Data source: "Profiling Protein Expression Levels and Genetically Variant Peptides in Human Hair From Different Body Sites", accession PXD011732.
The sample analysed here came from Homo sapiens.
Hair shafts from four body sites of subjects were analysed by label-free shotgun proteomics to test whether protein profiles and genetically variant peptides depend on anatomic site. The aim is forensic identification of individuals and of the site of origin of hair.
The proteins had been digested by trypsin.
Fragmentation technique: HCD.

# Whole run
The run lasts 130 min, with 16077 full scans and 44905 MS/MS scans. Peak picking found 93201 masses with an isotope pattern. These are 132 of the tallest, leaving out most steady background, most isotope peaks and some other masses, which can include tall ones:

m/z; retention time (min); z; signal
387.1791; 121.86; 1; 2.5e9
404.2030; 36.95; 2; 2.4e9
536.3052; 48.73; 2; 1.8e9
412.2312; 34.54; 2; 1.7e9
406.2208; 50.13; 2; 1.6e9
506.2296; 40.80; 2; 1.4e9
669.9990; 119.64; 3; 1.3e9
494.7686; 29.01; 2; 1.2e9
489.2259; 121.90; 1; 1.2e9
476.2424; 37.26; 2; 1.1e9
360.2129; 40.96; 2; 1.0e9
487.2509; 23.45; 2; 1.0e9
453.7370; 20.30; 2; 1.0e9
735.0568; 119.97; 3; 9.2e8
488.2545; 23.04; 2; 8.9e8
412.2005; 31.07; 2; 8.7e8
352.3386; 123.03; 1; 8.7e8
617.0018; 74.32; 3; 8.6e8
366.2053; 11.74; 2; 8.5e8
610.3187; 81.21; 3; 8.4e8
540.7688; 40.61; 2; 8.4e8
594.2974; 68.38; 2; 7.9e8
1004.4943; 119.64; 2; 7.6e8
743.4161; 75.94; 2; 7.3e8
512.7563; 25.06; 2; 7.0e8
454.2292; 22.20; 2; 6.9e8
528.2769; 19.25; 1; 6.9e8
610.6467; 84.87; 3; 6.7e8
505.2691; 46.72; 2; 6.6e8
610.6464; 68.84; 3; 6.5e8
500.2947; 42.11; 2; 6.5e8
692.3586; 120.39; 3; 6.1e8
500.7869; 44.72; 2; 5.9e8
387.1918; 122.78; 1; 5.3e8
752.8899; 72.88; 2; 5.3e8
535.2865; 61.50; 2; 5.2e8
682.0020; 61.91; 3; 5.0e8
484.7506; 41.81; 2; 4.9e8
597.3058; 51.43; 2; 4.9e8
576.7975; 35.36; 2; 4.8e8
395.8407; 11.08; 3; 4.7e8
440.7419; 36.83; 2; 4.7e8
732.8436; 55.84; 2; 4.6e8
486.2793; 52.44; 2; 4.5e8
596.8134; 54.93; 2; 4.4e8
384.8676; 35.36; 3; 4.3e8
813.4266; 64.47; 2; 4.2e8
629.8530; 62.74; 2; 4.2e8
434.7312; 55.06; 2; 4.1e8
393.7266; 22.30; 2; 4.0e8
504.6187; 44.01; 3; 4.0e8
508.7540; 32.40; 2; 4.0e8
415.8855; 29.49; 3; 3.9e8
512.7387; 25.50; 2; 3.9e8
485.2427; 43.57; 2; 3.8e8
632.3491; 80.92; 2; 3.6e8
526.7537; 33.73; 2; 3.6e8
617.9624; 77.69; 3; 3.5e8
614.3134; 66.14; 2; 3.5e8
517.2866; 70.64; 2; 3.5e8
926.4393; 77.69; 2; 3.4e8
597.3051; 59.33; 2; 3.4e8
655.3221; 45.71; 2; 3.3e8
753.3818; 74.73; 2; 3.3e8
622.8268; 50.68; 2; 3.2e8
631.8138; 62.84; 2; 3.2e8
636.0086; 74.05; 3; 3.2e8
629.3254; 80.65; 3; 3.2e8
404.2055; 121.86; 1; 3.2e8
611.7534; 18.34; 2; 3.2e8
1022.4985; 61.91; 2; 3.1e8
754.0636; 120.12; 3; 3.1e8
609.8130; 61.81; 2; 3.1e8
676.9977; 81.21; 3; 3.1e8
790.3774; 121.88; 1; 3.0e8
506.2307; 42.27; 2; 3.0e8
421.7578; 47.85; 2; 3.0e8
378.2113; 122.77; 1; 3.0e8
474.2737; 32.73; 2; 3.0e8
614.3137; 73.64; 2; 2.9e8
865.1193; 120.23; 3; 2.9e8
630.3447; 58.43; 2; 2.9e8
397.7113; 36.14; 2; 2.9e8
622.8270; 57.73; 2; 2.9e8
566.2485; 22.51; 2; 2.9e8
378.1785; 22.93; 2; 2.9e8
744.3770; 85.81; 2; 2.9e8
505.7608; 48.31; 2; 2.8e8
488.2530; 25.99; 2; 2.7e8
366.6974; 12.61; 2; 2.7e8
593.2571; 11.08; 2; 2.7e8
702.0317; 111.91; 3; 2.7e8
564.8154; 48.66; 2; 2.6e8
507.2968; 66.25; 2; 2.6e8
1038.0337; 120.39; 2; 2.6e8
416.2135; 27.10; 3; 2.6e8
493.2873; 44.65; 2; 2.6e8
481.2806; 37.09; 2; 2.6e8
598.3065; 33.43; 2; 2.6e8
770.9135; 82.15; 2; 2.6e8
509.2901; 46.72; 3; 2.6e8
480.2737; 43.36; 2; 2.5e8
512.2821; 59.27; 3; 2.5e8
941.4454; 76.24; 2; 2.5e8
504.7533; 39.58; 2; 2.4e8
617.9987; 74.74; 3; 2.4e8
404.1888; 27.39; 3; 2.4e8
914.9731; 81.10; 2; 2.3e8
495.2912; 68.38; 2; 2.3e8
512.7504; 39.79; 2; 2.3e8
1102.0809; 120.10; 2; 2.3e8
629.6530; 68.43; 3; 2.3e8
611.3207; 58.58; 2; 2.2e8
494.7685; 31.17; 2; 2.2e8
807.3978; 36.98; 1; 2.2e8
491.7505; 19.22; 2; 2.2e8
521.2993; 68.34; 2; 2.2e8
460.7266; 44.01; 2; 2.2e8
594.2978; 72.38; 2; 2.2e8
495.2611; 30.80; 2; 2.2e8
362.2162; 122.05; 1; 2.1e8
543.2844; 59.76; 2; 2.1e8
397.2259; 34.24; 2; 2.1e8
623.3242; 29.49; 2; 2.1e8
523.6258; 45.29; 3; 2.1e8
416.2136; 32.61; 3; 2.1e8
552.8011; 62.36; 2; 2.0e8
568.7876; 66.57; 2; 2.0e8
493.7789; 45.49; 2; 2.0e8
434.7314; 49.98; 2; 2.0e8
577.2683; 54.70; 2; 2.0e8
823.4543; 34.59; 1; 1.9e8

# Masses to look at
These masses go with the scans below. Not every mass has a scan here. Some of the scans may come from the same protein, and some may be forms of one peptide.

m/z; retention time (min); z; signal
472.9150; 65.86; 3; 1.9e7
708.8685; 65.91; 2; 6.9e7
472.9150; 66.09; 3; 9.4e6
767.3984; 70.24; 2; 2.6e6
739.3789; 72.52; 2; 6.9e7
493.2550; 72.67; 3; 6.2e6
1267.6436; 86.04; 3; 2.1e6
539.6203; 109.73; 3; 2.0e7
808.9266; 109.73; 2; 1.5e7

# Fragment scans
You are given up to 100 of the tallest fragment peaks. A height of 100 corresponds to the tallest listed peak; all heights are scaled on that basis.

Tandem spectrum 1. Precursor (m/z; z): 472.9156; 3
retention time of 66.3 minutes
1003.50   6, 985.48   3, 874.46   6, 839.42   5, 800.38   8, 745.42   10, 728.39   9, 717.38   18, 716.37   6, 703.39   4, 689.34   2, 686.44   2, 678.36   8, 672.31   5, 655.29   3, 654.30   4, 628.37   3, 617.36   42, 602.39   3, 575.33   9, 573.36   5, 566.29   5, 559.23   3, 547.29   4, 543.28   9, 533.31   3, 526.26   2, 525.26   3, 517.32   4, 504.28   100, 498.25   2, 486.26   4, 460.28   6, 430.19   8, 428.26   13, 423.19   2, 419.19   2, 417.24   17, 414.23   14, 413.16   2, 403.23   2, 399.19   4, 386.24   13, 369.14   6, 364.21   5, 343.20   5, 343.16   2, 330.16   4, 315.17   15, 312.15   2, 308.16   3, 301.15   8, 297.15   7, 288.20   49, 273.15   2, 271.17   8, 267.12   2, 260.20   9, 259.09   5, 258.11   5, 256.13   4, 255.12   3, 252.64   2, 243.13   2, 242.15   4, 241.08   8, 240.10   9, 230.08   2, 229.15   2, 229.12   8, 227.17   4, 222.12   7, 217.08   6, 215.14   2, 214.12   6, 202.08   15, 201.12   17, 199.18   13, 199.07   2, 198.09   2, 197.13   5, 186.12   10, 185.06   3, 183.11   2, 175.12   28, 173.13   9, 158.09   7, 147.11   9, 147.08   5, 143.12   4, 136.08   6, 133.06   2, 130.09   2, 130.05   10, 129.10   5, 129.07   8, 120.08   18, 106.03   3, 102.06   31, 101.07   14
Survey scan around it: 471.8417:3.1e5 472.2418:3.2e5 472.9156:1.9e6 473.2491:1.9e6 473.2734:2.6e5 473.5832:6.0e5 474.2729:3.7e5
Fragment assignments:
m/z 175.12: y1 +R
m/z 288.20: y2 +I
m/z 417.24: y3 +E
m/z 504.28: y4 +S
m/z 252.64: y4²⁺
m/z 617.36: y5 +L
m/z 745.42: y6 +Q
m/z 874.46: y7 +E
m/z 1003.50: y8 +E
m/z 201.12: b2 +IS
m/z 315.17: b3 +N
m/z 414.23: b4 +V
m/z 543.28: b5 +E
m/z 672.31: b6 +E
m/z 158.09: y1-NH3
m/z 271.17: y2-NH3
m/z 486.26: y4-H2O
m/z 728.39: y6-NH3
m/z 364.21: y6-H2O²⁺
m/z 183.11: b2-H2O
m/z 297.15: b3-H2O
m/z 525.26: b5-H2O
m/z 654.30: b6-H2O
m/z 655.29: b6-NH3
m/z 173.13: a2
m/z 386.24: a4
m/z 186.12: int(NV-CO)
m/z 199.07: int(SE-H2O)
m/z 202.08: int(SN)
m/z 214.12: int(NV)
m/z 215.14: int(EI-CO)
m/z 217.08: int(SE)
m/z 229.12: int(VE)
m/z 240.10: int(EQ-H2O)
m/z 241.08: int(EE-H2O)
m/z 242.15: int(QL)
m/z 243.13: int(EI)
m/z 258.11: int(EQ)
m/z 259.09: int(EE)
m/z 301.15: int(SNV)
m/z 312.15: int(LSE-H2O)
m/z 330.16: int(LSE)
m/z 430.19: int(SNVE)
m/z 101.07: Q immonium
m/z 102.06: E immonium
Peptide matches:
- ISNVEEQLSEIR (very high, 99%)
Protein: Keratin, type I cuticular Ha8 (KRT38, O76015) (or a close relative)

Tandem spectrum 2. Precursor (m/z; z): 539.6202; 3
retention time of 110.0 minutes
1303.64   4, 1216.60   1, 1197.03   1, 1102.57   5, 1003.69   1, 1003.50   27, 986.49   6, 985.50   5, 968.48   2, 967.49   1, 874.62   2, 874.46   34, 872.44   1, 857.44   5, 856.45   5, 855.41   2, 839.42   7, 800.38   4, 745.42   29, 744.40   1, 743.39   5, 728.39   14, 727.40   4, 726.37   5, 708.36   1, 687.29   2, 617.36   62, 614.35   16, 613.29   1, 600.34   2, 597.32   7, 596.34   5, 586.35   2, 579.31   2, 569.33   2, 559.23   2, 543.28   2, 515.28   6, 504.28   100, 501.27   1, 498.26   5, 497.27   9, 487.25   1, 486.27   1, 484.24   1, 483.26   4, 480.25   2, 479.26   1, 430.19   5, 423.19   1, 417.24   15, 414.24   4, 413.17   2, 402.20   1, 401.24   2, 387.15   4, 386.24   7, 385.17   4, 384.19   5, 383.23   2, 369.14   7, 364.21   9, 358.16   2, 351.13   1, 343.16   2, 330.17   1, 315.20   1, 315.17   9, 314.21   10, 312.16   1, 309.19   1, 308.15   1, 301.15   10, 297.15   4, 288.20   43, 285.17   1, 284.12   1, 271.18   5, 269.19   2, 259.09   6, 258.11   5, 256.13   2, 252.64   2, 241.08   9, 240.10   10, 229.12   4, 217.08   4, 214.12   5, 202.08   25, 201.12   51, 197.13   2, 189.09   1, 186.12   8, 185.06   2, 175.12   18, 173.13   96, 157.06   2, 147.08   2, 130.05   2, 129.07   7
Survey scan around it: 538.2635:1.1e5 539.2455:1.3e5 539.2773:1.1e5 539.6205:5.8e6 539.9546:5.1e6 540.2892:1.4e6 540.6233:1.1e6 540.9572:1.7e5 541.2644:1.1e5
Compared with scan 1, this peptide measures about 200.11 Da heavier. Shared peaks include scan 1's y2, y3, y4, y4²⁺, y5, y6, y7 and y8. Shifted by that mass: that scan's b2 to 401.24 (b4 here), b3 to 515.28 (b5 here), b4 to 614.35 (b6 here), b5 to 743.39 (b7 here), b6 to 872.44 (b8 here).
Fragment assignments:
m/z 175.12: y1 +R
m/z 288.20: y2 +I
m/z 417.24: y3 +E
m/z 504.28: y4 +S
m/z 252.64: y4²⁺
m/z 617.36: y5 +L
m/z 309.19: y5²⁺
m/z 745.42: y6 +Q
m/z 874.46: y7 +E
m/z 1003.50: y8 +E
m/z 1102.57: y9 +V
m/z 1216.60: y10 +N
m/z 1303.64: y11 +S
m/z 201.12: b2 +SL
m/z 314.21: b3 +I
m/z 401.24: b4 +S
m/z 515.28: b5 +N
m/z 614.35: b6 +V
m/z 743.39: b7 +E
m/z 872.44: b8 +E
m/z 271.18: y2-NH3
m/z 486.27: y4-H2O
m/z 487.25: y4-NH3
m/z 600.34: y5-NH3
m/z 727.40: y6-H2O
m/z 728.39: y6-NH3
m/z 364.21: y6-H2O²⁺
m/z 856.45: y7-H2O
m/z 857.44: y7-NH3
m/z 985.50: y8-H2O
m/z 543.28: y9-NH3²⁺
m/z 383.23: b4-H2O
m/z 497.27: b5-H2O
m/z 596.34: b6-H2O
m/z 597.32: b6-NH3
m/z 726.37: b7-NH3
m/z 855.41: b8-NH3
m/z 173.13: a2
m/z 586.35: a6
m/z 186.12: int(NV-CO)
m/z 189.09: int(SE-CO)
m/z 202.08: int(SN)
m/z 214.12: int(NV)
m/z 217.08: int(SE)
m/z 229.12: int(VE)
m/z 240.10: int(EQ-H2O)
m/z 241.08: int(EE-H2O)
m/z 258.11: int(EQ)
m/z 259.09: int(EE)
m/z 297.15: int(ISN-H2O)
m/z 301.15: int(SNV)
m/z 312.16: int(LSE-H2O)
m/z 315.17: int(ISN)
m/z 330.17: int(LSE)
m/z 343.16: int(NVE)
m/z 358.16: int(VEE)
m/z 369.14: int(EEQ-H2O)
m/z 387.15: int(EEQ)
m/z 414.24: int(ISNV)
m/z 430.19: int(SNVE)
Peptide matches:
- SLISNVEEQLSEIR (very high, 99%)
Protein: Keratin, type I cuticular Ha8 (KRT38, O76015) (or a close relative)

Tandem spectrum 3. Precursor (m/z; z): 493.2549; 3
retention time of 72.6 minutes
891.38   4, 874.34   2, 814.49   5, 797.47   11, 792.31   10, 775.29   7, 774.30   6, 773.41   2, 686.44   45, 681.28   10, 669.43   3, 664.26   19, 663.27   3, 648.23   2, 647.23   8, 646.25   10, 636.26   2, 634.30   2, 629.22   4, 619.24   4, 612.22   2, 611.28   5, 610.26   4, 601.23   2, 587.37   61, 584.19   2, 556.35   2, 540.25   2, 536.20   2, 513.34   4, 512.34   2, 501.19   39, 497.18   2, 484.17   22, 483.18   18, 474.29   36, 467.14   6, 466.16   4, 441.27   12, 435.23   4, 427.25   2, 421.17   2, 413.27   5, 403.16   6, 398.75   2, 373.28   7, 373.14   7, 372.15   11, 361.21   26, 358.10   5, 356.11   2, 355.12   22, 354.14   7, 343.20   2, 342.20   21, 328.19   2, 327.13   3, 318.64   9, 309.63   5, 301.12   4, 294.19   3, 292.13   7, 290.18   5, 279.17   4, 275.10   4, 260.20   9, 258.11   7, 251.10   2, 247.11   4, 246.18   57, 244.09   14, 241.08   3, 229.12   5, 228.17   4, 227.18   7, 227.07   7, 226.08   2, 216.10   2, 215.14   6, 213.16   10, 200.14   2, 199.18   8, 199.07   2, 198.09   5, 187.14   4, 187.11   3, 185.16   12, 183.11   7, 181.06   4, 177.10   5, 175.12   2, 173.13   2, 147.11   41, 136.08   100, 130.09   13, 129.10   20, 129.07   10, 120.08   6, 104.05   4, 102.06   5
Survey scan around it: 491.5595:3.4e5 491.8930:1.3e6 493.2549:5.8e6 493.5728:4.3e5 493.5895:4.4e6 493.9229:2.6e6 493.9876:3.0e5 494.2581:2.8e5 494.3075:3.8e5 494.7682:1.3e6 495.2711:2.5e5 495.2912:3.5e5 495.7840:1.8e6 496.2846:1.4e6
Fragment assignments:
m/z 147.11: y1 +K
m/z 246.18: y2 +V
m/z 361.21: y3 +D
m/z 474.29: y4 +L
m/z 587.37: y5 +L
m/z 294.19: y5²⁺
m/z 686.44: y6 +V
m/z 244.09: b2 +QN[Deamidated]
m/z 372.15: b3 +Q
m/z 501.19: b4 +E
m/z 664.26: b5 +Y
m/z 792.31: b6 +Q
m/z 891.38: b7 +V
m/z 129.10: y1-H2O
m/z 130.09: y1-NH3
m/z 228.17: y2-H2O
m/z 343.20: y3-H2O
m/z 797.47: y7-NH3
m/z 398.75: y7-H2O²⁺
m/z 226.08: b2-H2O
m/z 227.07: b2-NH3
m/z 354.14: b3-H2O
m/z 355.12: b3-NH3
m/z 483.18: b4-H2O
m/z 484.17: b4-NH3
m/z 646.25: b5-H2O
m/z 647.23: b5-NH3
m/z 774.30: b6-H2O
m/z 775.29: b6-NH3
m/z 216.10: a2
m/z 636.26: a5
m/z 185.16: int(VL-CO)
m/z 199.18: int(LL-CO)
m/z 213.16: int(VL)
m/z 227.18: int(LL)
m/z 229.12: int(LD)
m/z 258.11: int(QE)
m/z 292.13: int(YQ)
m/z 328.19: int(LDV)
m/z 342.20: int(LLD)
m/z 373.14: int(N[Deamidated]QE)
m/z 441.27: int(VLLD)
m/z 536.20: int(N[Deamidated]QEY)
m/z 102.06: E immonium
m/z 136.08: Y immonium
Peptide matches:
- QN[Deamidated]QEYQVLLDVK (very high, 98%)
Protein: Keratin, type I cuticular Ha8 (KRT38, O76015) (or a close relative)

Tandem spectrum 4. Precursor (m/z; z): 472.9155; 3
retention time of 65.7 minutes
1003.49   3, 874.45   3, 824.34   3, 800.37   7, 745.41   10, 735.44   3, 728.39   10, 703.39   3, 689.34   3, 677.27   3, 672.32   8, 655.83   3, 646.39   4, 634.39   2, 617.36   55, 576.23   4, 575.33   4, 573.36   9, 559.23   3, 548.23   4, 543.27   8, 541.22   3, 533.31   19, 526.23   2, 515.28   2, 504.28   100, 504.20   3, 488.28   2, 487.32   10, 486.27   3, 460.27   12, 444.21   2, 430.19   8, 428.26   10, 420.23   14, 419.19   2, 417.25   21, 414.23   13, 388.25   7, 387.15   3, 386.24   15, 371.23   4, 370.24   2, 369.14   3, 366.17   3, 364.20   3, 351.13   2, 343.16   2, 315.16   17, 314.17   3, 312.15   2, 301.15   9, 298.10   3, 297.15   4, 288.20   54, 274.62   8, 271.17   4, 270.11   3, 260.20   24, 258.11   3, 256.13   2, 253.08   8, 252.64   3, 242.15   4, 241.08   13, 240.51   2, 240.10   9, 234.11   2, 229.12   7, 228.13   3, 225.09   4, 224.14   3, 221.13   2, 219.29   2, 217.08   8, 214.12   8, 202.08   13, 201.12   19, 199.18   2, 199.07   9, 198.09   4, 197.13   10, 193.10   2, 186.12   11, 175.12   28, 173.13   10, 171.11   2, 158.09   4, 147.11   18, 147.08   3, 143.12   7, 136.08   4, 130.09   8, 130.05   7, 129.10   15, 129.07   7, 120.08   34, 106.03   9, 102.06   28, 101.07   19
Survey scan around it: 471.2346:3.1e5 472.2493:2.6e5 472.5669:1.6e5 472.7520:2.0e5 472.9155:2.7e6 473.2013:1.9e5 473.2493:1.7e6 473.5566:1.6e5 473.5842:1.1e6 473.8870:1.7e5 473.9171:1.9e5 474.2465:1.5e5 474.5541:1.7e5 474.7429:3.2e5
Same precursor as scan 1. Recurring here: scan 1's y2, y3, y4, y4²⁺, y5, y6, y7 and y8.
Fragment assignments:
m/z 175.12: y1 +R
m/z 288.20: y2 +I
m/z 417.25: y3 +E
m/z 504.28: y4 +S
m/z 252.64: y4²⁺
m/z 617.36: y5 +L
m/z 745.41: y6 +Q
m/z 874.45: y7 +E
m/z 1003.49: y8 +E
m/z 201.12: b2 +IS
m/z 315.16: b3 +N
m/z 414.23: b4 +V
m/z 543.27: b5 +E
m/z 672.32: b6 +E
m/z 800.37: b7 +Q
m/z 158.09: y1-NH3
m/z 271.17: y2-NH3
m/z 486.27: y4-H2O
m/z 728.39: y6-NH3
m/z 364.20: y6-H2O²⁺
m/z 297.15: b3-H2O
m/z 173.13: a2
m/z 386.24: a4
m/z 515.28: a5
m/z 186.12: int(NV-CO)
m/z 199.07: int(SE-H2O)
m/z 202.08: int(SN)
m/z 214.12: int(NV)
m/z 217.08: int(SE)
m/z 229.12: int(VE)
m/z 240.10: int(EQ-H2O)
m/z 242.15: int(QL)
m/z 258.11: int(EQ)
m/z 301.15: int(SNV)
m/z 343.16: int(NVE)
m/z 369.14: int(EEQ-H2O)
m/z 387.15: int(EEQ)
m/z 430.19: int(SNVE)
m/z 101.07: Q immonium
m/z 102.06: E immonium
Peptide matches:
- ISNVEEQLSEIR (very high, 99%)
Protein: Keratin, type I cuticular Ha8 (KRT38, O76015) (or a close relative)

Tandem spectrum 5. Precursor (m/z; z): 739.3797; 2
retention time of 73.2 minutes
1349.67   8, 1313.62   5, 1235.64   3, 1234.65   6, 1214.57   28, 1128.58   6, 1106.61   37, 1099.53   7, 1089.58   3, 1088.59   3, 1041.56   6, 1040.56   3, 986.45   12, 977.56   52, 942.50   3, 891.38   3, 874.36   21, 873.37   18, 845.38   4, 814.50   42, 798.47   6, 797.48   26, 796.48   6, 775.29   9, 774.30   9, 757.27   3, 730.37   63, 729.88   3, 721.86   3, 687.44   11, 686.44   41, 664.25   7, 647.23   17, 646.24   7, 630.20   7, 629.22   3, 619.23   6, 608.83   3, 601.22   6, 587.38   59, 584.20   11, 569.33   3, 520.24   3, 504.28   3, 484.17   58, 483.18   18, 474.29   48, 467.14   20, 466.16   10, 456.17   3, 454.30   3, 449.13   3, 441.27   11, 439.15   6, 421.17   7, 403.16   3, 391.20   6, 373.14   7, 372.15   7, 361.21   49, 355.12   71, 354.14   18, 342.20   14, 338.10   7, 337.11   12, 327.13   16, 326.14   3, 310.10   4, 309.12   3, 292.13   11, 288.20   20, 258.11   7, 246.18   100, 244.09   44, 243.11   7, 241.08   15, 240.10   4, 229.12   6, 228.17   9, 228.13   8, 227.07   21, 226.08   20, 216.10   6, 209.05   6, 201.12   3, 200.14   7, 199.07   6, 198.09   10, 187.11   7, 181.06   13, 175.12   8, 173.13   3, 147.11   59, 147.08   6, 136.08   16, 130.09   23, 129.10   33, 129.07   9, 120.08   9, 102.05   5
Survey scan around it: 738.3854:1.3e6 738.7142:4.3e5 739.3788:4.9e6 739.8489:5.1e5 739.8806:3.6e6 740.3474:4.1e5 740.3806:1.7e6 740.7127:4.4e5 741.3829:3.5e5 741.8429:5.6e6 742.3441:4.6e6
The same neutral mass as scan 3, in a different charge state. Shared peaks include scan 3's b5, b7, y1, y2, y3, y4, y5 and y6.
Fragment assignments:
m/z 147.11: y1 +K
m/z 246.18: y2 +V
m/z 361.21: y3 +D
m/z 474.29: y4 +L
m/z 587.38: y5 +L
m/z 686.44: y6 +V
m/z 814.50: y7 +Q
m/z 977.56: y8 +Y
m/z 1106.61: y9 +E
m/z 1234.65: y10 +Q
m/z 244.09: b2 +QN[Deamidated]
m/z 372.15: b3 +Q
m/z 664.25: b5 +EY
m/z 891.38: b7 +QV
m/z 129.10: y1-H2O
m/z 130.09: y1-NH3
m/z 228.17: y2-H2O
m/z 796.48: y7-H2O
m/z 797.48: y7-NH3
m/z 1088.59: y9-H2O
m/z 1089.58: y9-NH3
m/z 608.83: y10-H2O²⁺
m/z 226.08: b2-H2O
m/z 227.07: b2-NH3
m/z 354.14: b3-H2O
m/z 355.12: b3-NH3
m/z 483.18: b4-H2O
m/z 484.17: b4-NH3
m/z 646.24: b5-H2O
m/z 647.23: b5-NH3
m/z 774.30: b6-H2O
m/z 775.29: b6-NH3
m/z 873.37: b7-H2O
m/z 874.36: b7-NH3
m/z 986.45: b8-H2O
m/z 1214.57: b10-H2O
m/z 1313.62: b11-H2O
m/z 216.10: a2
m/z 730.37: precursor-H2O²⁺
m/z 200.14: int(QV-CO)
m/z 201.12: int(LD-CO)
m/z 228.13: int(QV)
m/z 229.12: int(LD)
m/z 240.10: int(QE-H2O)
m/z 258.11: int(QE)
m/z 292.13: int(YQ)
m/z 342.20: int(LLD)
m/z 373.14: int(N[Deamidated]QE)
m/z 391.20: int(YQV)
m/z 403.16: int(QEY-H2O)
m/z 421.17: int(QEY)
m/z 441.27: int(VLLD)
m/z 454.30: int(QVLL)
m/z 504.28: int(YQVL)
m/z 520.24: int(EYQV)
m/z 102.05: E immonium
m/z 136.08: Y immonium
Peptide matches:
- QN[Deamidated]QEYQVLLDVK (very high, 99%)
Protein: Keratin, type I cuticular Ha8 (KRT38, O76015) (or a close relative)

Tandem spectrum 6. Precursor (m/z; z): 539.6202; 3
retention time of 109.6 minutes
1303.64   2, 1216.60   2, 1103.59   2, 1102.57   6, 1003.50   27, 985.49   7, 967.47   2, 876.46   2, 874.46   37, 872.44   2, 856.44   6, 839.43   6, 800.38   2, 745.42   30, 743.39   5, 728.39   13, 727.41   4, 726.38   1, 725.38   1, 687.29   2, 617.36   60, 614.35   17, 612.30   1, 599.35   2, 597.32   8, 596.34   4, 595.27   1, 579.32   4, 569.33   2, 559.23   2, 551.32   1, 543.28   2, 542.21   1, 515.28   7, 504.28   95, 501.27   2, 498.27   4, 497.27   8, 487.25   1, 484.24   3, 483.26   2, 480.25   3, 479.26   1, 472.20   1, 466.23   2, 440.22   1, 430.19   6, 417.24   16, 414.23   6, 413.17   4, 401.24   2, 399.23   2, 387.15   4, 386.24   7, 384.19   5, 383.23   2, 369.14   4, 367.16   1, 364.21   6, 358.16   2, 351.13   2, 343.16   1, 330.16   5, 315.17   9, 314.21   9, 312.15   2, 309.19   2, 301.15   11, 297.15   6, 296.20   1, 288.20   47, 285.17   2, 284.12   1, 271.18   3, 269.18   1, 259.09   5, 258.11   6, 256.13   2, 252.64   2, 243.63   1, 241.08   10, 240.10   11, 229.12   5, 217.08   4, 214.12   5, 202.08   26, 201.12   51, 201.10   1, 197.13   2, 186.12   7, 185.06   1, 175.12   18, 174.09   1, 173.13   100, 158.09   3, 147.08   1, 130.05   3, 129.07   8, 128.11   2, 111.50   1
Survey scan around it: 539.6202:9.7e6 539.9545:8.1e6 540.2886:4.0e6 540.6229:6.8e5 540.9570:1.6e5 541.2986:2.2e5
The same precursor as scan 2 and at about the same time. The peaks in common include that scan's y4²⁺, y5, y5²⁺, y6, y7, y8, y9 and y11.
Fragment assignments:
m/z 175.12: y1 +R
m/z 288.20: y2 +I
m/z 417.24: y3 +E
m/z 504.28: y4 +S
m/z 252.64: y4²⁺
m/z 617.36: y5 +L
m/z 309.19: y5²⁺
m/z 745.42: y6 +Q
m/z 874.46: y7 +E
m/z 1003.50: y8 +E
m/z 1102.57: y9 +V
m/z 1303.64: y11 +SN
m/z 201.12: b2 +SL
m/z 314.21: b3 +I
m/z 401.24: b4 +S
m/z 515.28: b5 +N
m/z 614.35: b6 +V
m/z 743.39: b7 +E
m/z 158.09: y1-NH3
m/z 271.18: y2-NH3
m/z 399.23: y3-H2O
m/z 487.25: y4-NH3
m/z 243.63: y4-H2O²⁺
m/z 599.35: y5-H2O
m/z 727.41: y6-H2O
m/z 728.39: y6-NH3
m/z 364.21: y6-H2O²⁺
m/z 985.49: y8-H2O
m/z 543.28: y9-NH3²⁺
m/z 296.20: b3-H2O
m/z 383.23: b4-H2O
m/z 497.27: b5-H2O
m/z 596.34: b6-H2O
m/z 597.32: b6-NH3
m/z 725.38: b7-H2O
m/z 173.13: a2
m/z 174.09: int(SN-CO)
m/z 186.12: int(NV-CO)
m/z 202.08: int(SN)
m/z 214.12: int(NV)
m/z 217.08: int(SE)
m/z 229.12: int(VE)
m/z 240.10: int(EQ-H2O)
m/z 241.08: int(EE-H2O)
m/z 258.11: int(EQ)
m/z 259.09: int(EE)
m/z 297.15: int(ISN-H2O)
m/z 301.15: int(SNV)
m/z 312.15: int(LSE-H2O)
m/z 315.17: int(ISN)
m/z 330.16: int(LSE)
m/z 343.16: int(NVE)
m/z 358.16: int(VEE)
m/z 369.14: int(EEQ-H2O)
m/z 387.15: int(EEQ)
m/z 414.23: int(ISNV)
m/z 430.19: int(SNVE)
m/z 472.20: int(NVEE)
Peptide matches:
- SLISNVEEQLSEIR (very high, 99%)
Protein: Keratin, type I cuticular Ha8 (KRT38, O76015) (or a close relative)

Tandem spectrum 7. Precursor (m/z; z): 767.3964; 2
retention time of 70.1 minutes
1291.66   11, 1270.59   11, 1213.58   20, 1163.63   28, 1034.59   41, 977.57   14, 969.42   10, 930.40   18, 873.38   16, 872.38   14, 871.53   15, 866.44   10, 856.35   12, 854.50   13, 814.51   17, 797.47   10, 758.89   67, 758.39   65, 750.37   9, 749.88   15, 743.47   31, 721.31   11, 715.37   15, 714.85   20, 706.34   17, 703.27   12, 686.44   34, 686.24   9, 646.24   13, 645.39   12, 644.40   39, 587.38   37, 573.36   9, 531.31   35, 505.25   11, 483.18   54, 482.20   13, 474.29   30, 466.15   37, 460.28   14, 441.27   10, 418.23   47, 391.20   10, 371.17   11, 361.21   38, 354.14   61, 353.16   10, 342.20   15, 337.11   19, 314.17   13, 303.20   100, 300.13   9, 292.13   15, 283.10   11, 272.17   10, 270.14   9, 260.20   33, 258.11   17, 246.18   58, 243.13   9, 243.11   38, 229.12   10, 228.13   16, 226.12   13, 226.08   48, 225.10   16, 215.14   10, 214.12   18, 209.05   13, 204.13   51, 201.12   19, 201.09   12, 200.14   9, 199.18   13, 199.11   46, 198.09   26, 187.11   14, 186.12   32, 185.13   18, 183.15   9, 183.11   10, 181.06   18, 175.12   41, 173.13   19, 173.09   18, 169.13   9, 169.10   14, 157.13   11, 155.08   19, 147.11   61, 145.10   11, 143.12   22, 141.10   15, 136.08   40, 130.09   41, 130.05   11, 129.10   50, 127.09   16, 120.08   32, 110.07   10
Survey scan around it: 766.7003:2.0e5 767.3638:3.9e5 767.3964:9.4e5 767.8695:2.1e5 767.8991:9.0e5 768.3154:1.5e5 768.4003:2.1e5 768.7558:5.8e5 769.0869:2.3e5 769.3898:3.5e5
Fragment assignments:
m/z 147.11: y1 +K
m/z 246.18: y2 +V
m/z 418.23: y3 +D[Carbamidomethyl]
m/z 531.31: y4 +L
m/z 644.40: y5 +L
m/z 743.47: y6 +V
m/z 871.53: y7 +Q
m/z 1034.59: y8 +Y
m/z 1163.63: y9 +E
m/z 243.11: b2 +QN
m/z 371.17: b3 +Q
m/z 129.10: y1-H2O
m/z 130.09: y1-NH3
m/z 854.50: y7-NH3
m/z 225.10: b2-H2O
m/z 226.08: b2-NH3
m/z 353.16: b3-H2O
m/z 354.14: b3-NH3
m/z 482.20: b4-H2O
m/z 483.18: b4-NH3
m/z 646.24: b5-NH3
m/z 872.38: b7-H2O
m/z 873.38: b7-NH3
m/z 1270.59: b10-H2O
m/z 758.39: precursor-H2O²⁺
m/z 391.20: int(YQV)
m/z 136.08: Y immonium
m/z 758.89: precursor-H2O²⁺+i
Peptide matches:
- QNQEYQVLLD[Carbamidomethyl]VK (low, 50%)
- QNQEYQVLLDVK[Carbamidomethyl] (very low, 25%)
Too few site-determining ions to place the modification firmly.
Protein: Keratin, type I cuticular Ha8 (KRT38, O76015) (or a close relative), if the peptide is right

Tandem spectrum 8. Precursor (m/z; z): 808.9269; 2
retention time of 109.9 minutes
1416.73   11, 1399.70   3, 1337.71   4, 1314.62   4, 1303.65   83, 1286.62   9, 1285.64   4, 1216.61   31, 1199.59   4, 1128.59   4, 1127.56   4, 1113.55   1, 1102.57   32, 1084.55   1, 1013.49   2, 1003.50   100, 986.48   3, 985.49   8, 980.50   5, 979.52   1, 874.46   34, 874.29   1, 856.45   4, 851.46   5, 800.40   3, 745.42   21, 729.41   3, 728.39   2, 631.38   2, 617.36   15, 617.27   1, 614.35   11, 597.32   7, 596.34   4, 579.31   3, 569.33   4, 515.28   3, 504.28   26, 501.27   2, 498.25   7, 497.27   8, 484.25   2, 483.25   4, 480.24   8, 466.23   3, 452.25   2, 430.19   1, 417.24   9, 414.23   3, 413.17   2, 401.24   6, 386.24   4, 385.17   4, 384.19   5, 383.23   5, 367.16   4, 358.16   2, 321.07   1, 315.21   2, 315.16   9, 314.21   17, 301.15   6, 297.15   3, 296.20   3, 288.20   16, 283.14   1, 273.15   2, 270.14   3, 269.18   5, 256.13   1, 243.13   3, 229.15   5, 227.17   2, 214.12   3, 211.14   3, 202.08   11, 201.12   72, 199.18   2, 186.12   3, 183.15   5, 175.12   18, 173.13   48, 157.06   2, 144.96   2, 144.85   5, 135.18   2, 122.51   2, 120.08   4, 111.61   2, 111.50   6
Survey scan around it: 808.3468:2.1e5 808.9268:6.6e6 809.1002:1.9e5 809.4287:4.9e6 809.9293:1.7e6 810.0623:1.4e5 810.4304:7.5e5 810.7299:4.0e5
The same neutral mass as scan 2, in a different charge state and at about the same time. Shared peaks include that scan's y4, y5, y6, y7, y8, y9, y10 and y11.
Fragment assignments:
m/z 175.12: y1 +R
m/z 288.20: y2 +I
m/z 417.24: y3 +E
m/z 504.28: y4 +S
m/z 617.36: y5 +L
m/z 745.42: y6 +Q
m/z 874.46: y7 +E
m/z 1003.50: y8 +E
m/z 1102.57: y9 +V
m/z 1216.61: y10 +N
m/z 1303.65: y11 +S
m/z 1416.73: y12 +I
m/z 201.12: b2 +SL
m/z 314.21: b3 +I
m/z 401.24: b4 +S
m/z 515.28: b5 +N
m/z 614.35: b6 +V
m/z 728.39: y6-NH3
m/z 856.45: y7-H2O
m/z 985.49: y8-H2O
m/z 986.48: y8-NH3
m/z 1199.59: y10-NH3
m/z 1285.64: y11-H2O
m/z 1286.62: y11-NH3
m/z 1399.70: y12-NH3
m/z 296.20: b3-H2O
m/z 383.23: b4-H2O
m/z 497.27: b5-H2O
m/z 498.25: b5-NH3
m/z 596.34: b6-H2O
m/z 597.32: b6-NH3
m/z 173.13: a2
m/z 186.12: int(NV-CO)
m/z 199.18: int(LI-CO)
m/z 202.08: int(SN)
m/z 214.12: int(NV)
m/z 227.17: int(LI)
m/z 243.13: int(EI)
m/z 283.14: int(SNV-H2O)
m/z 297.15: int(ISN-H2O)
m/z 301.15: int(SNV)
m/z 315.16: int(ISN)
m/z 358.16: int(VEE)
m/z 414.23: int(ISNV)
m/z 430.19: int(SNVE)
Peptide matches:
- SLISNVEEQLSEIR (very high, 99%)
Protein: Keratin, type I cuticular Ha8 (KRT38, O76015) (or a close relative)

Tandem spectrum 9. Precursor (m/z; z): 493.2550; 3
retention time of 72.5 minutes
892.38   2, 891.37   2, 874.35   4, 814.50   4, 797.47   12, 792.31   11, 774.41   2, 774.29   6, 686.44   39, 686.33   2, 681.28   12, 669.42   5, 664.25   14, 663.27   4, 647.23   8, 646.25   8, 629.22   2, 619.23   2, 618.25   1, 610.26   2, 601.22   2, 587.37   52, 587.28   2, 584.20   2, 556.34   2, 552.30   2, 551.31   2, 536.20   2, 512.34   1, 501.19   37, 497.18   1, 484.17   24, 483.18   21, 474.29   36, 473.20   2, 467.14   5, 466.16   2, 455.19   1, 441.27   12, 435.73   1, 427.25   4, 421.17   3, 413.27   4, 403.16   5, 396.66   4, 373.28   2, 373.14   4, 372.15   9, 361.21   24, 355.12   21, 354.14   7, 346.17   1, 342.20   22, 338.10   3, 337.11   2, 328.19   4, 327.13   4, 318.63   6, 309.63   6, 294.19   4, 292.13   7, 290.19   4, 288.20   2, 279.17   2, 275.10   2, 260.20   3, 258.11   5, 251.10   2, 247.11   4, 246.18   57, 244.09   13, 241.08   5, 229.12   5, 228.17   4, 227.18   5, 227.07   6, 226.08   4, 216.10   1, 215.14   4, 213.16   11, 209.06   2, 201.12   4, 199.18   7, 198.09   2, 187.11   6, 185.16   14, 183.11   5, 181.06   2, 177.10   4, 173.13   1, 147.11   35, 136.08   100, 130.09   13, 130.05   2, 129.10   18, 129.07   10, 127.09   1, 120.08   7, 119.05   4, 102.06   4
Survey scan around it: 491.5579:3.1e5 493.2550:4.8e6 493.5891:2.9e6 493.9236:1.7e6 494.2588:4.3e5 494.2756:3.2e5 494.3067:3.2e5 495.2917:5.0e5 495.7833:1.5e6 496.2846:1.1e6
Same precursor as scan 3 and at about the same time. The peaks in common include that scan's b7, y1, y2, y3, y4, y5, y5²⁺ and y6.
Fragment assignments:
m/z 147.11: y1 +K
m/z 246.18: y2 +V
m/z 361.21: y3 +D
m/z 474.29: y4 +L
m/z 587.37: y5 +L
m/z 294.19: y5²⁺
m/z 686.44: y6 +V
m/z 814.50: y7 +Q
m/z 244.09: b2 +QN[Deamidated]
m/z 372.15: b3 +Q
m/z 501.19: b4 +E
m/z 664.25: b5 +Y
m/z 792.31: b6 +Q
m/z 891.37: b7 +V
m/z 129.10: y1-H2O
m/z 130.09: y1-NH3
m/z 228.17: y2-H2O
m/z 669.42: y6-NH3
m/z 797.47: y7-NH3
m/z 226.08: b2-H2O
m/z 227.07: b2-NH3
m/z 354.14: b3-H2O
m/z 355.12: b3-NH3
m/z 483.18: b4-H2O
m/z 484.17: b4-NH3
m/z 646.25: b5-H2O
m/z 647.23: b5-NH3
m/z 874.35: b7-NH3
m/z 216.10: a2
m/z 473.20: a4
m/z 185.16: int(VL-CO)
m/z 199.18: int(LL-CO)
m/z 201.12: int(LD-CO)
m/z 213.16: int(VL)
m/z 227.18: int(LL)
m/z 229.12: int(LD)
m/z 258.11: int(QE)
m/z 292.13: int(YQ)
m/z 328.19: int(LDV)
m/z 342.20: int(LLD)
m/z 373.14: int(N[Deamidated]QE)
m/z 403.16: int(QEY-H2O)
m/z 421.17: int(QEY)
m/z 441.27: int(VLLD)
m/z 536.20: int(N[Deamidated]QEY)
m/z 102.06: E immonium
m/z 136.08: Y immonium
m/z 892.38: b7+i
Peptide matches:
- QN[Deamidated]QEYQVLLDVK (very high, 98%)
Protein: Keratin, type I cuticular Ha8 (KRT38, O76015) (or a close relative)

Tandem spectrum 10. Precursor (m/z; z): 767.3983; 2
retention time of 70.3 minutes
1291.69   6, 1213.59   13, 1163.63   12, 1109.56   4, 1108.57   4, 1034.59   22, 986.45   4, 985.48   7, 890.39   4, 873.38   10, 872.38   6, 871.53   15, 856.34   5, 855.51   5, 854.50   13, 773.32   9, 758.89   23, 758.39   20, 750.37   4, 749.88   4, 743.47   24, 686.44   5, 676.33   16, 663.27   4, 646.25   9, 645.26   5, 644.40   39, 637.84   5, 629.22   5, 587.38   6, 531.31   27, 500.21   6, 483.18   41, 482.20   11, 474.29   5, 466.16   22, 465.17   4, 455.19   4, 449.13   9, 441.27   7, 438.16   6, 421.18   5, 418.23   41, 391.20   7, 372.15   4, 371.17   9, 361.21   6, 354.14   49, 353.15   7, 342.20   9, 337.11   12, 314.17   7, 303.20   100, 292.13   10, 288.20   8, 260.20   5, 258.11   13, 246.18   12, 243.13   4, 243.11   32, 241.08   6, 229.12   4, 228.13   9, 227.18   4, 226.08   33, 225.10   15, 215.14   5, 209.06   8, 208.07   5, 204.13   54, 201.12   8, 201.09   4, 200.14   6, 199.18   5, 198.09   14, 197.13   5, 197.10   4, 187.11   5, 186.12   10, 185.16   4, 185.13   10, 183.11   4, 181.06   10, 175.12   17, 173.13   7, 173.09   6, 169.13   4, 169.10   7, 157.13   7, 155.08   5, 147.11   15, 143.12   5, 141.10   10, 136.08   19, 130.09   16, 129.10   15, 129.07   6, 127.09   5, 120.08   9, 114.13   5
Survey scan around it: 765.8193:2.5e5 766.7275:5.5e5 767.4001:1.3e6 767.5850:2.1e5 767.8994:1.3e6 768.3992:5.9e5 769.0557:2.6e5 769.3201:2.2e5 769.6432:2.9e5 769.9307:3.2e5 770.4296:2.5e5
Fragment assignments:
m/z 147.11: y1 +K
m/z 246.18: y2 +V
m/z 418.23: y3 +D[Carbamidomethyl]
m/z 531.31: y4 +L
m/z 644.40: y5 +L
m/z 743.47: y6 +V
m/z 871.53: y7 +Q
m/z 1034.59: y8 +Y
m/z 1163.63: y9 +E
m/z 1291.69: y10 +Q
m/z 243.11: b2 +QN
m/z 371.17: b3 +Q
m/z 500.21: b4 +E
m/z 663.27: b5 +Y
m/z 129.10: y1-H2O
m/z 130.09: y1-NH3
m/z 854.50: y7-NH3
m/z 225.10: b2-H2O
m/z 226.08: b2-NH3
m/z 353.15: b3-H2O
m/z 354.14: b3-NH3
m/z 482.20: b4-H2O
m/z 483.18: b4-NH3
m/z 645.26: b5-H2O
m/z 646.25: b5-NH3
m/z 773.32: b6-H2O
m/z 872.38: b7-H2O
m/z 873.38: b7-NH3
m/z 985.48: b8-H2O
m/z 986.45: b8-NH3
m/z 758.39: precursor-H2O²⁺
m/z 199.18: int(LL-CO)
m/z 200.14: int(QV-CO)
m/z 227.18: int(LL)
m/z 228.13: int(QV)
m/z 258.11: int(QE)
m/z 292.13: int(YQ)
m/z 372.15: int(NQE)
m/z 391.20: int(YQV)
m/z 136.08: Y immonium
m/z 758.89: precursor-H2O²⁺+i
Peptide matches:
- QNQEYQVLLD[Carbamidomethyl]VK (very low, 35%)
- QNQEYQVLLDVK[Carbamidomethyl] (very low, 30%)
Too few site-determining ions to place the modification firmly.
Protein: Keratin, type I cuticular Ha8 (KRT38, O76015) (or a close relative), if the peptide is right

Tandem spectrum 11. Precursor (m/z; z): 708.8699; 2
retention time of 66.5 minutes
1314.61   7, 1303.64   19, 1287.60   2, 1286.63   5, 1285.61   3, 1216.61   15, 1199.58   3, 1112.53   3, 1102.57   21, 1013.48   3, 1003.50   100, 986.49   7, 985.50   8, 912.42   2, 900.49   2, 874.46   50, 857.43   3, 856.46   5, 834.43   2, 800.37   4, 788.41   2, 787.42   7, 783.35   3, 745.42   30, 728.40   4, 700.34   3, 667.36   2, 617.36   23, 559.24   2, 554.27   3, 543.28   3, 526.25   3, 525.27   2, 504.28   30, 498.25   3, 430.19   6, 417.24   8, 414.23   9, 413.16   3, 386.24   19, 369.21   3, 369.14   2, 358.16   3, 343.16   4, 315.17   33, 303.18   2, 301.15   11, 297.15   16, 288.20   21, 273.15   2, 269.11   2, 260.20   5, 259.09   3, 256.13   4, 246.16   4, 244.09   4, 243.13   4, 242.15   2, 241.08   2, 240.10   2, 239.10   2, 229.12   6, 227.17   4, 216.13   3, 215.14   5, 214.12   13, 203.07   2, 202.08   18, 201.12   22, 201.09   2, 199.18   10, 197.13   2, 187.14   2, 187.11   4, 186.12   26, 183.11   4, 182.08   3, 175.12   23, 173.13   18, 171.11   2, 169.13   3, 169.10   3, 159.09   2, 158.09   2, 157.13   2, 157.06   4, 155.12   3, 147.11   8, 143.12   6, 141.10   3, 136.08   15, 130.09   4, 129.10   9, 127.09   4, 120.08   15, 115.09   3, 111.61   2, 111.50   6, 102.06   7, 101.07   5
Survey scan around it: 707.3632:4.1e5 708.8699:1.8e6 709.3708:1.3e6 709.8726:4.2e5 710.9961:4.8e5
The same neutral mass as scan 1, at another charge and at about the same time. The peaks in common include scan 1's y1, y2, y3, y4, y5, y6, y7 and y8.
Fragment assignments:
m/z 175.12: y1 +R
m/z 288.20: y2 +I
m/z 417.24: y3 +E
m/z 504.28: y4 +S
m/z 617.36: y5 +L
m/z 745.42: y6 +Q
m/z 874.46: y7 +E
m/z 1003.50: y8 +E
m/z 1102.57: y9 +V
m/z 1216.61: y10 +N
m/z 1303.64: y11 +S
m/z 201.12: b2 +IS
m/z 315.17: b3 +N
m/z 414.23: b4 +V
m/z 543.28: b5 +E
m/z 800.37: b7 +EQ
m/z 158.09: y1-NH3
m/z 728.40: y6-NH3
m/z 856.46: y7-H2O
m/z 857.43: y7-NH3
m/z 985.50: y8-H2O
m/z 1199.58: y10-NH3
m/z 1286.63: y11-NH3
m/z 183.11: b2-H2O
m/z 297.15: b3-H2O
m/z 525.27: b5-H2O
m/z 526.25: b5-NH3
m/z 783.35: b7-NH3
m/z 173.13: a2
m/z 386.24: a4
m/z 186.12: int(NV-CO)
m/z 202.08: int(SN)
m/z 214.12: int(NV)
m/z 215.14: int(EI-CO)
m/z 229.12: int(VE)
m/z 241.08: int(EE-H2O)
m/z 242.15: int(QL)
m/z 243.13: int(EI)
m/z 259.09: int(EE)
m/z 301.15: int(SNV)
m/z 343.16: int(NVE)
m/z 358.16: int(VEE)
m/z 430.19: int(SNVE)
m/z 101.07: Q immonium
m/z 102.06: E immonium
Peptide matches:
- ISNVEEQLSEIR (very high, 99%)
Protein: Keratin, type I cuticular Ha8 (KRT38, O76015) (or a close relative)

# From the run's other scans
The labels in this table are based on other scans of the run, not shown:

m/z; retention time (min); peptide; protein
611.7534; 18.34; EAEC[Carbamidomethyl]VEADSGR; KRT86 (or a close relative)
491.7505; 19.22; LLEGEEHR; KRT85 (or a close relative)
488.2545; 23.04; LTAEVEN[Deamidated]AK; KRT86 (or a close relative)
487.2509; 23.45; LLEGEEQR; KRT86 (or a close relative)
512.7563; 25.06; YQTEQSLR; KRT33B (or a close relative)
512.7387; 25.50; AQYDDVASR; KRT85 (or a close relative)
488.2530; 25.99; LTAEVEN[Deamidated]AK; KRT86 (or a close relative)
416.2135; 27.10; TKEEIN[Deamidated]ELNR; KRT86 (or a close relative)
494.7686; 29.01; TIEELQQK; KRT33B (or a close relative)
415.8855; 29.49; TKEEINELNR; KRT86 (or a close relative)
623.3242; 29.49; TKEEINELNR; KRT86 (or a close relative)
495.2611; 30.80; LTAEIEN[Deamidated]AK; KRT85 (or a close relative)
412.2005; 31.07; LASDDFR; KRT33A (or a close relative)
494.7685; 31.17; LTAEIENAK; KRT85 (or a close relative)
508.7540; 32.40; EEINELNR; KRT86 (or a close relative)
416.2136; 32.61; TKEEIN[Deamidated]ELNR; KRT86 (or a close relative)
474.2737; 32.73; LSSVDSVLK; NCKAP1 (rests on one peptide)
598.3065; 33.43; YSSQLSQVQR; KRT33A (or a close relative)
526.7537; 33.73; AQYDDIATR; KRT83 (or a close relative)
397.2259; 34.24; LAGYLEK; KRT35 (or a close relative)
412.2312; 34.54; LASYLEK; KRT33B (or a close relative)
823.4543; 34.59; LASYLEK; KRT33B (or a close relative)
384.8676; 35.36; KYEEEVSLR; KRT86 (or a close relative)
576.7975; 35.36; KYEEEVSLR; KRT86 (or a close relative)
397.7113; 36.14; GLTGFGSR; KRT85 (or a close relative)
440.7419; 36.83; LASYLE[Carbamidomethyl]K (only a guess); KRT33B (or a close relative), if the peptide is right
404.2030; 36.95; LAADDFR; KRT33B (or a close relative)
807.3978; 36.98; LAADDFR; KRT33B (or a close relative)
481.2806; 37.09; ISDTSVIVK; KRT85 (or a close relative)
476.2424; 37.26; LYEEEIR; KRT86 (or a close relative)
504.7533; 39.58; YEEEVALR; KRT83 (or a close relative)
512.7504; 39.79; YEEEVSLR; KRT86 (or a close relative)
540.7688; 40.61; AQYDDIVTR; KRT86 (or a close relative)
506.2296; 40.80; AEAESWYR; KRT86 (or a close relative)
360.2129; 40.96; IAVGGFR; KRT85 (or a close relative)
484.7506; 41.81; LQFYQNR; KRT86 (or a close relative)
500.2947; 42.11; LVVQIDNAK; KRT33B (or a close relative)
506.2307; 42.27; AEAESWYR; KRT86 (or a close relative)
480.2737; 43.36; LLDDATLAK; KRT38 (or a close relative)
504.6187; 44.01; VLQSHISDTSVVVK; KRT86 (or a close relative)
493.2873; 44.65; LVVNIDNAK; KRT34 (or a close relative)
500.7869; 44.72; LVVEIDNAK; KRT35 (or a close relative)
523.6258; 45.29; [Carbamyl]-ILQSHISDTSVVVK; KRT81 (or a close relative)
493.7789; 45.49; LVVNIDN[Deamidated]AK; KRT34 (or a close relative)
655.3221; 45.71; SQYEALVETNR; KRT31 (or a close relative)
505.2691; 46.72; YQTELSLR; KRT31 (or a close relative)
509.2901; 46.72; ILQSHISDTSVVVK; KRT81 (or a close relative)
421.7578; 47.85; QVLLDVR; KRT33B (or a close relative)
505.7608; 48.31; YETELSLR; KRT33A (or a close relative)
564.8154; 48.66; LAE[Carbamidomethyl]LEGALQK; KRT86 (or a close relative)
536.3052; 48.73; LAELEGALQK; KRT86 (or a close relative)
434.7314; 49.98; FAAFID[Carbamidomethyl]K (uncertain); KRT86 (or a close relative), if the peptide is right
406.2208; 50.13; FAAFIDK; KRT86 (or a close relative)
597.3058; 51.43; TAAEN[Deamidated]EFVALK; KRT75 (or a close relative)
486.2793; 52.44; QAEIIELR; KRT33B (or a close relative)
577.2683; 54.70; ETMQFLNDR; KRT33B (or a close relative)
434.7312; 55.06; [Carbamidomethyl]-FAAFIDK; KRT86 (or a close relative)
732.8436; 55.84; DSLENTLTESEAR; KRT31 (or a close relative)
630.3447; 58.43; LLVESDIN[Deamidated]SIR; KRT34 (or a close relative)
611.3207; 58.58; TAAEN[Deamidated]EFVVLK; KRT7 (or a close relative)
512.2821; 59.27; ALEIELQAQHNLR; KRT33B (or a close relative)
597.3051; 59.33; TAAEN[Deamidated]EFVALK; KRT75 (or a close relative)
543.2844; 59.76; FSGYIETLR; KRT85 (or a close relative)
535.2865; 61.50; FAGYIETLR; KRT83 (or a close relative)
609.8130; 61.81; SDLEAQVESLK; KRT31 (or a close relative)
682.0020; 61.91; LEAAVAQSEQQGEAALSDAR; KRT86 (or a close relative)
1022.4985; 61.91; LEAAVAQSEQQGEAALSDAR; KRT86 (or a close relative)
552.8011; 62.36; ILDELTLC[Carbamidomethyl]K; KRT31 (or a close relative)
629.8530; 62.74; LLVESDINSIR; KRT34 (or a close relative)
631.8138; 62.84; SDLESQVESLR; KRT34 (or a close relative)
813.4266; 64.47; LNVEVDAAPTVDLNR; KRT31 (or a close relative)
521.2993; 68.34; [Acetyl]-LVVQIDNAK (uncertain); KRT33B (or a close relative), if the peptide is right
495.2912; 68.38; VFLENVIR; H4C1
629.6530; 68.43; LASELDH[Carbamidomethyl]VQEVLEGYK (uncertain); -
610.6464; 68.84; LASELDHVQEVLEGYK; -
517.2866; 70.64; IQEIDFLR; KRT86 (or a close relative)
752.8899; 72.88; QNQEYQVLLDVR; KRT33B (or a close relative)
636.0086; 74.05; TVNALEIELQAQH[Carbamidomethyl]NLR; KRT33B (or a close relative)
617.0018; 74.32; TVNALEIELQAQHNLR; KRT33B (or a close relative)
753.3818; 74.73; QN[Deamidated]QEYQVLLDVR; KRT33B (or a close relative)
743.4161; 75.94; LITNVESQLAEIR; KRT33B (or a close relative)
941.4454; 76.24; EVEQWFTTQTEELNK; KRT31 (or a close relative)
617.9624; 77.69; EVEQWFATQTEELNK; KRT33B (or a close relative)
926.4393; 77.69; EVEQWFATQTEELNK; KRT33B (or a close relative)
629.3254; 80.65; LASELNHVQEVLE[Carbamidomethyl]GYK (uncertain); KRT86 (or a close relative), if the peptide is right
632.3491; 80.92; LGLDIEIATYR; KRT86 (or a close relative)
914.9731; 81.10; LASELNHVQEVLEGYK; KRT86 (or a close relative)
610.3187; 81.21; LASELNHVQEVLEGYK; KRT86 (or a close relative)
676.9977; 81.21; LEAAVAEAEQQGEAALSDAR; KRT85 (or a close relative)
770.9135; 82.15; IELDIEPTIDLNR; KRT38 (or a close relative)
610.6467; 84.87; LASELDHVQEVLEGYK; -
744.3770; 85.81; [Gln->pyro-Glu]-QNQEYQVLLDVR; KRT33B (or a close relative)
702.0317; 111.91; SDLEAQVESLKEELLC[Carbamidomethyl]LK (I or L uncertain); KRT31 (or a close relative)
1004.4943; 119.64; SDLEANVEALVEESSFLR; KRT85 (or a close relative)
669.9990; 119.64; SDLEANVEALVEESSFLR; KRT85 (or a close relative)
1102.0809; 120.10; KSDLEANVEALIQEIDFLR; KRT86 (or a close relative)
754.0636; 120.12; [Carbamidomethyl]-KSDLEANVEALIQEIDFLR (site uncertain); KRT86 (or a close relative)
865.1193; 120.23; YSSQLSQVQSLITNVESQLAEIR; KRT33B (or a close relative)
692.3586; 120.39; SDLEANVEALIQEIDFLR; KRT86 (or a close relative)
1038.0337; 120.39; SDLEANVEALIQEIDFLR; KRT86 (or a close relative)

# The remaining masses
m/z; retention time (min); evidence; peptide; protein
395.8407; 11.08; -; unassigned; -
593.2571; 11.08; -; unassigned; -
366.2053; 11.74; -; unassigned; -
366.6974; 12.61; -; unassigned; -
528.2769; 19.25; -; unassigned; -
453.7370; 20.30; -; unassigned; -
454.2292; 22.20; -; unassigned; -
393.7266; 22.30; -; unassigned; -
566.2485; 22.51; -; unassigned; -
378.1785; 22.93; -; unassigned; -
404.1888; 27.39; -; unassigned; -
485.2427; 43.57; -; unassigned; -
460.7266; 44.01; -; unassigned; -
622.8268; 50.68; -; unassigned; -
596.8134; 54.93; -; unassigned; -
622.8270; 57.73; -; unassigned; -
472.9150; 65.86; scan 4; ISNVEEQLSEIR; KRT38 (or a close relative)
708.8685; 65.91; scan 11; ISNVEEQLSEIR; KRT38 (or a close relative)
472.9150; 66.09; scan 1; ISNVEEQLSEIR; KRT38 (or a close relative)
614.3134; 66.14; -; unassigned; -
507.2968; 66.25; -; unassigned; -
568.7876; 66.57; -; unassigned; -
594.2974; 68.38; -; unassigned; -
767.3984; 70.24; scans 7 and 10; QNQEYQVLLD[Carbamidomethyl]VK (only a guess); KRT38 (or a close relative), if the peptide is right
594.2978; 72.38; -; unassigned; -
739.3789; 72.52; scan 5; QN[Deamidated]QEYQVLLDVK; KRT38 (or a close relative)
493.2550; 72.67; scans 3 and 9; QN[Deamidated]QEYQVLLDVK; KRT38 (or a close relative)
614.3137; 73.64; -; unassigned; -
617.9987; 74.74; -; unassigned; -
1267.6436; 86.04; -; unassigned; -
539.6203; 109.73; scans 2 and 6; SLISNVEEQLSEIR; KRT38 (or a close relative)
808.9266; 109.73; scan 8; SLISNVEEQLSEIR; KRT38 (or a close relative)
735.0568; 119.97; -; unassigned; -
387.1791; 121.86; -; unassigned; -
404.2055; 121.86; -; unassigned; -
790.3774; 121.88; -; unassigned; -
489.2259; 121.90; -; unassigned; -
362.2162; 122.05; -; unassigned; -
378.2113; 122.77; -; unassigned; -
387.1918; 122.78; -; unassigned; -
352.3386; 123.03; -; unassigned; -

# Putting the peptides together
- Scans 1, 2, 3, 4, 5, 6, 8, 9 and 11: 3 peptides of Keratin, type I cuticular Ha8 (KRT38, O76015). These scans cover residues 364-377 and 383-394 of its 456 residues. 1 of the peptides could also come from a close relative. Scans 7 and 10 may belong here too.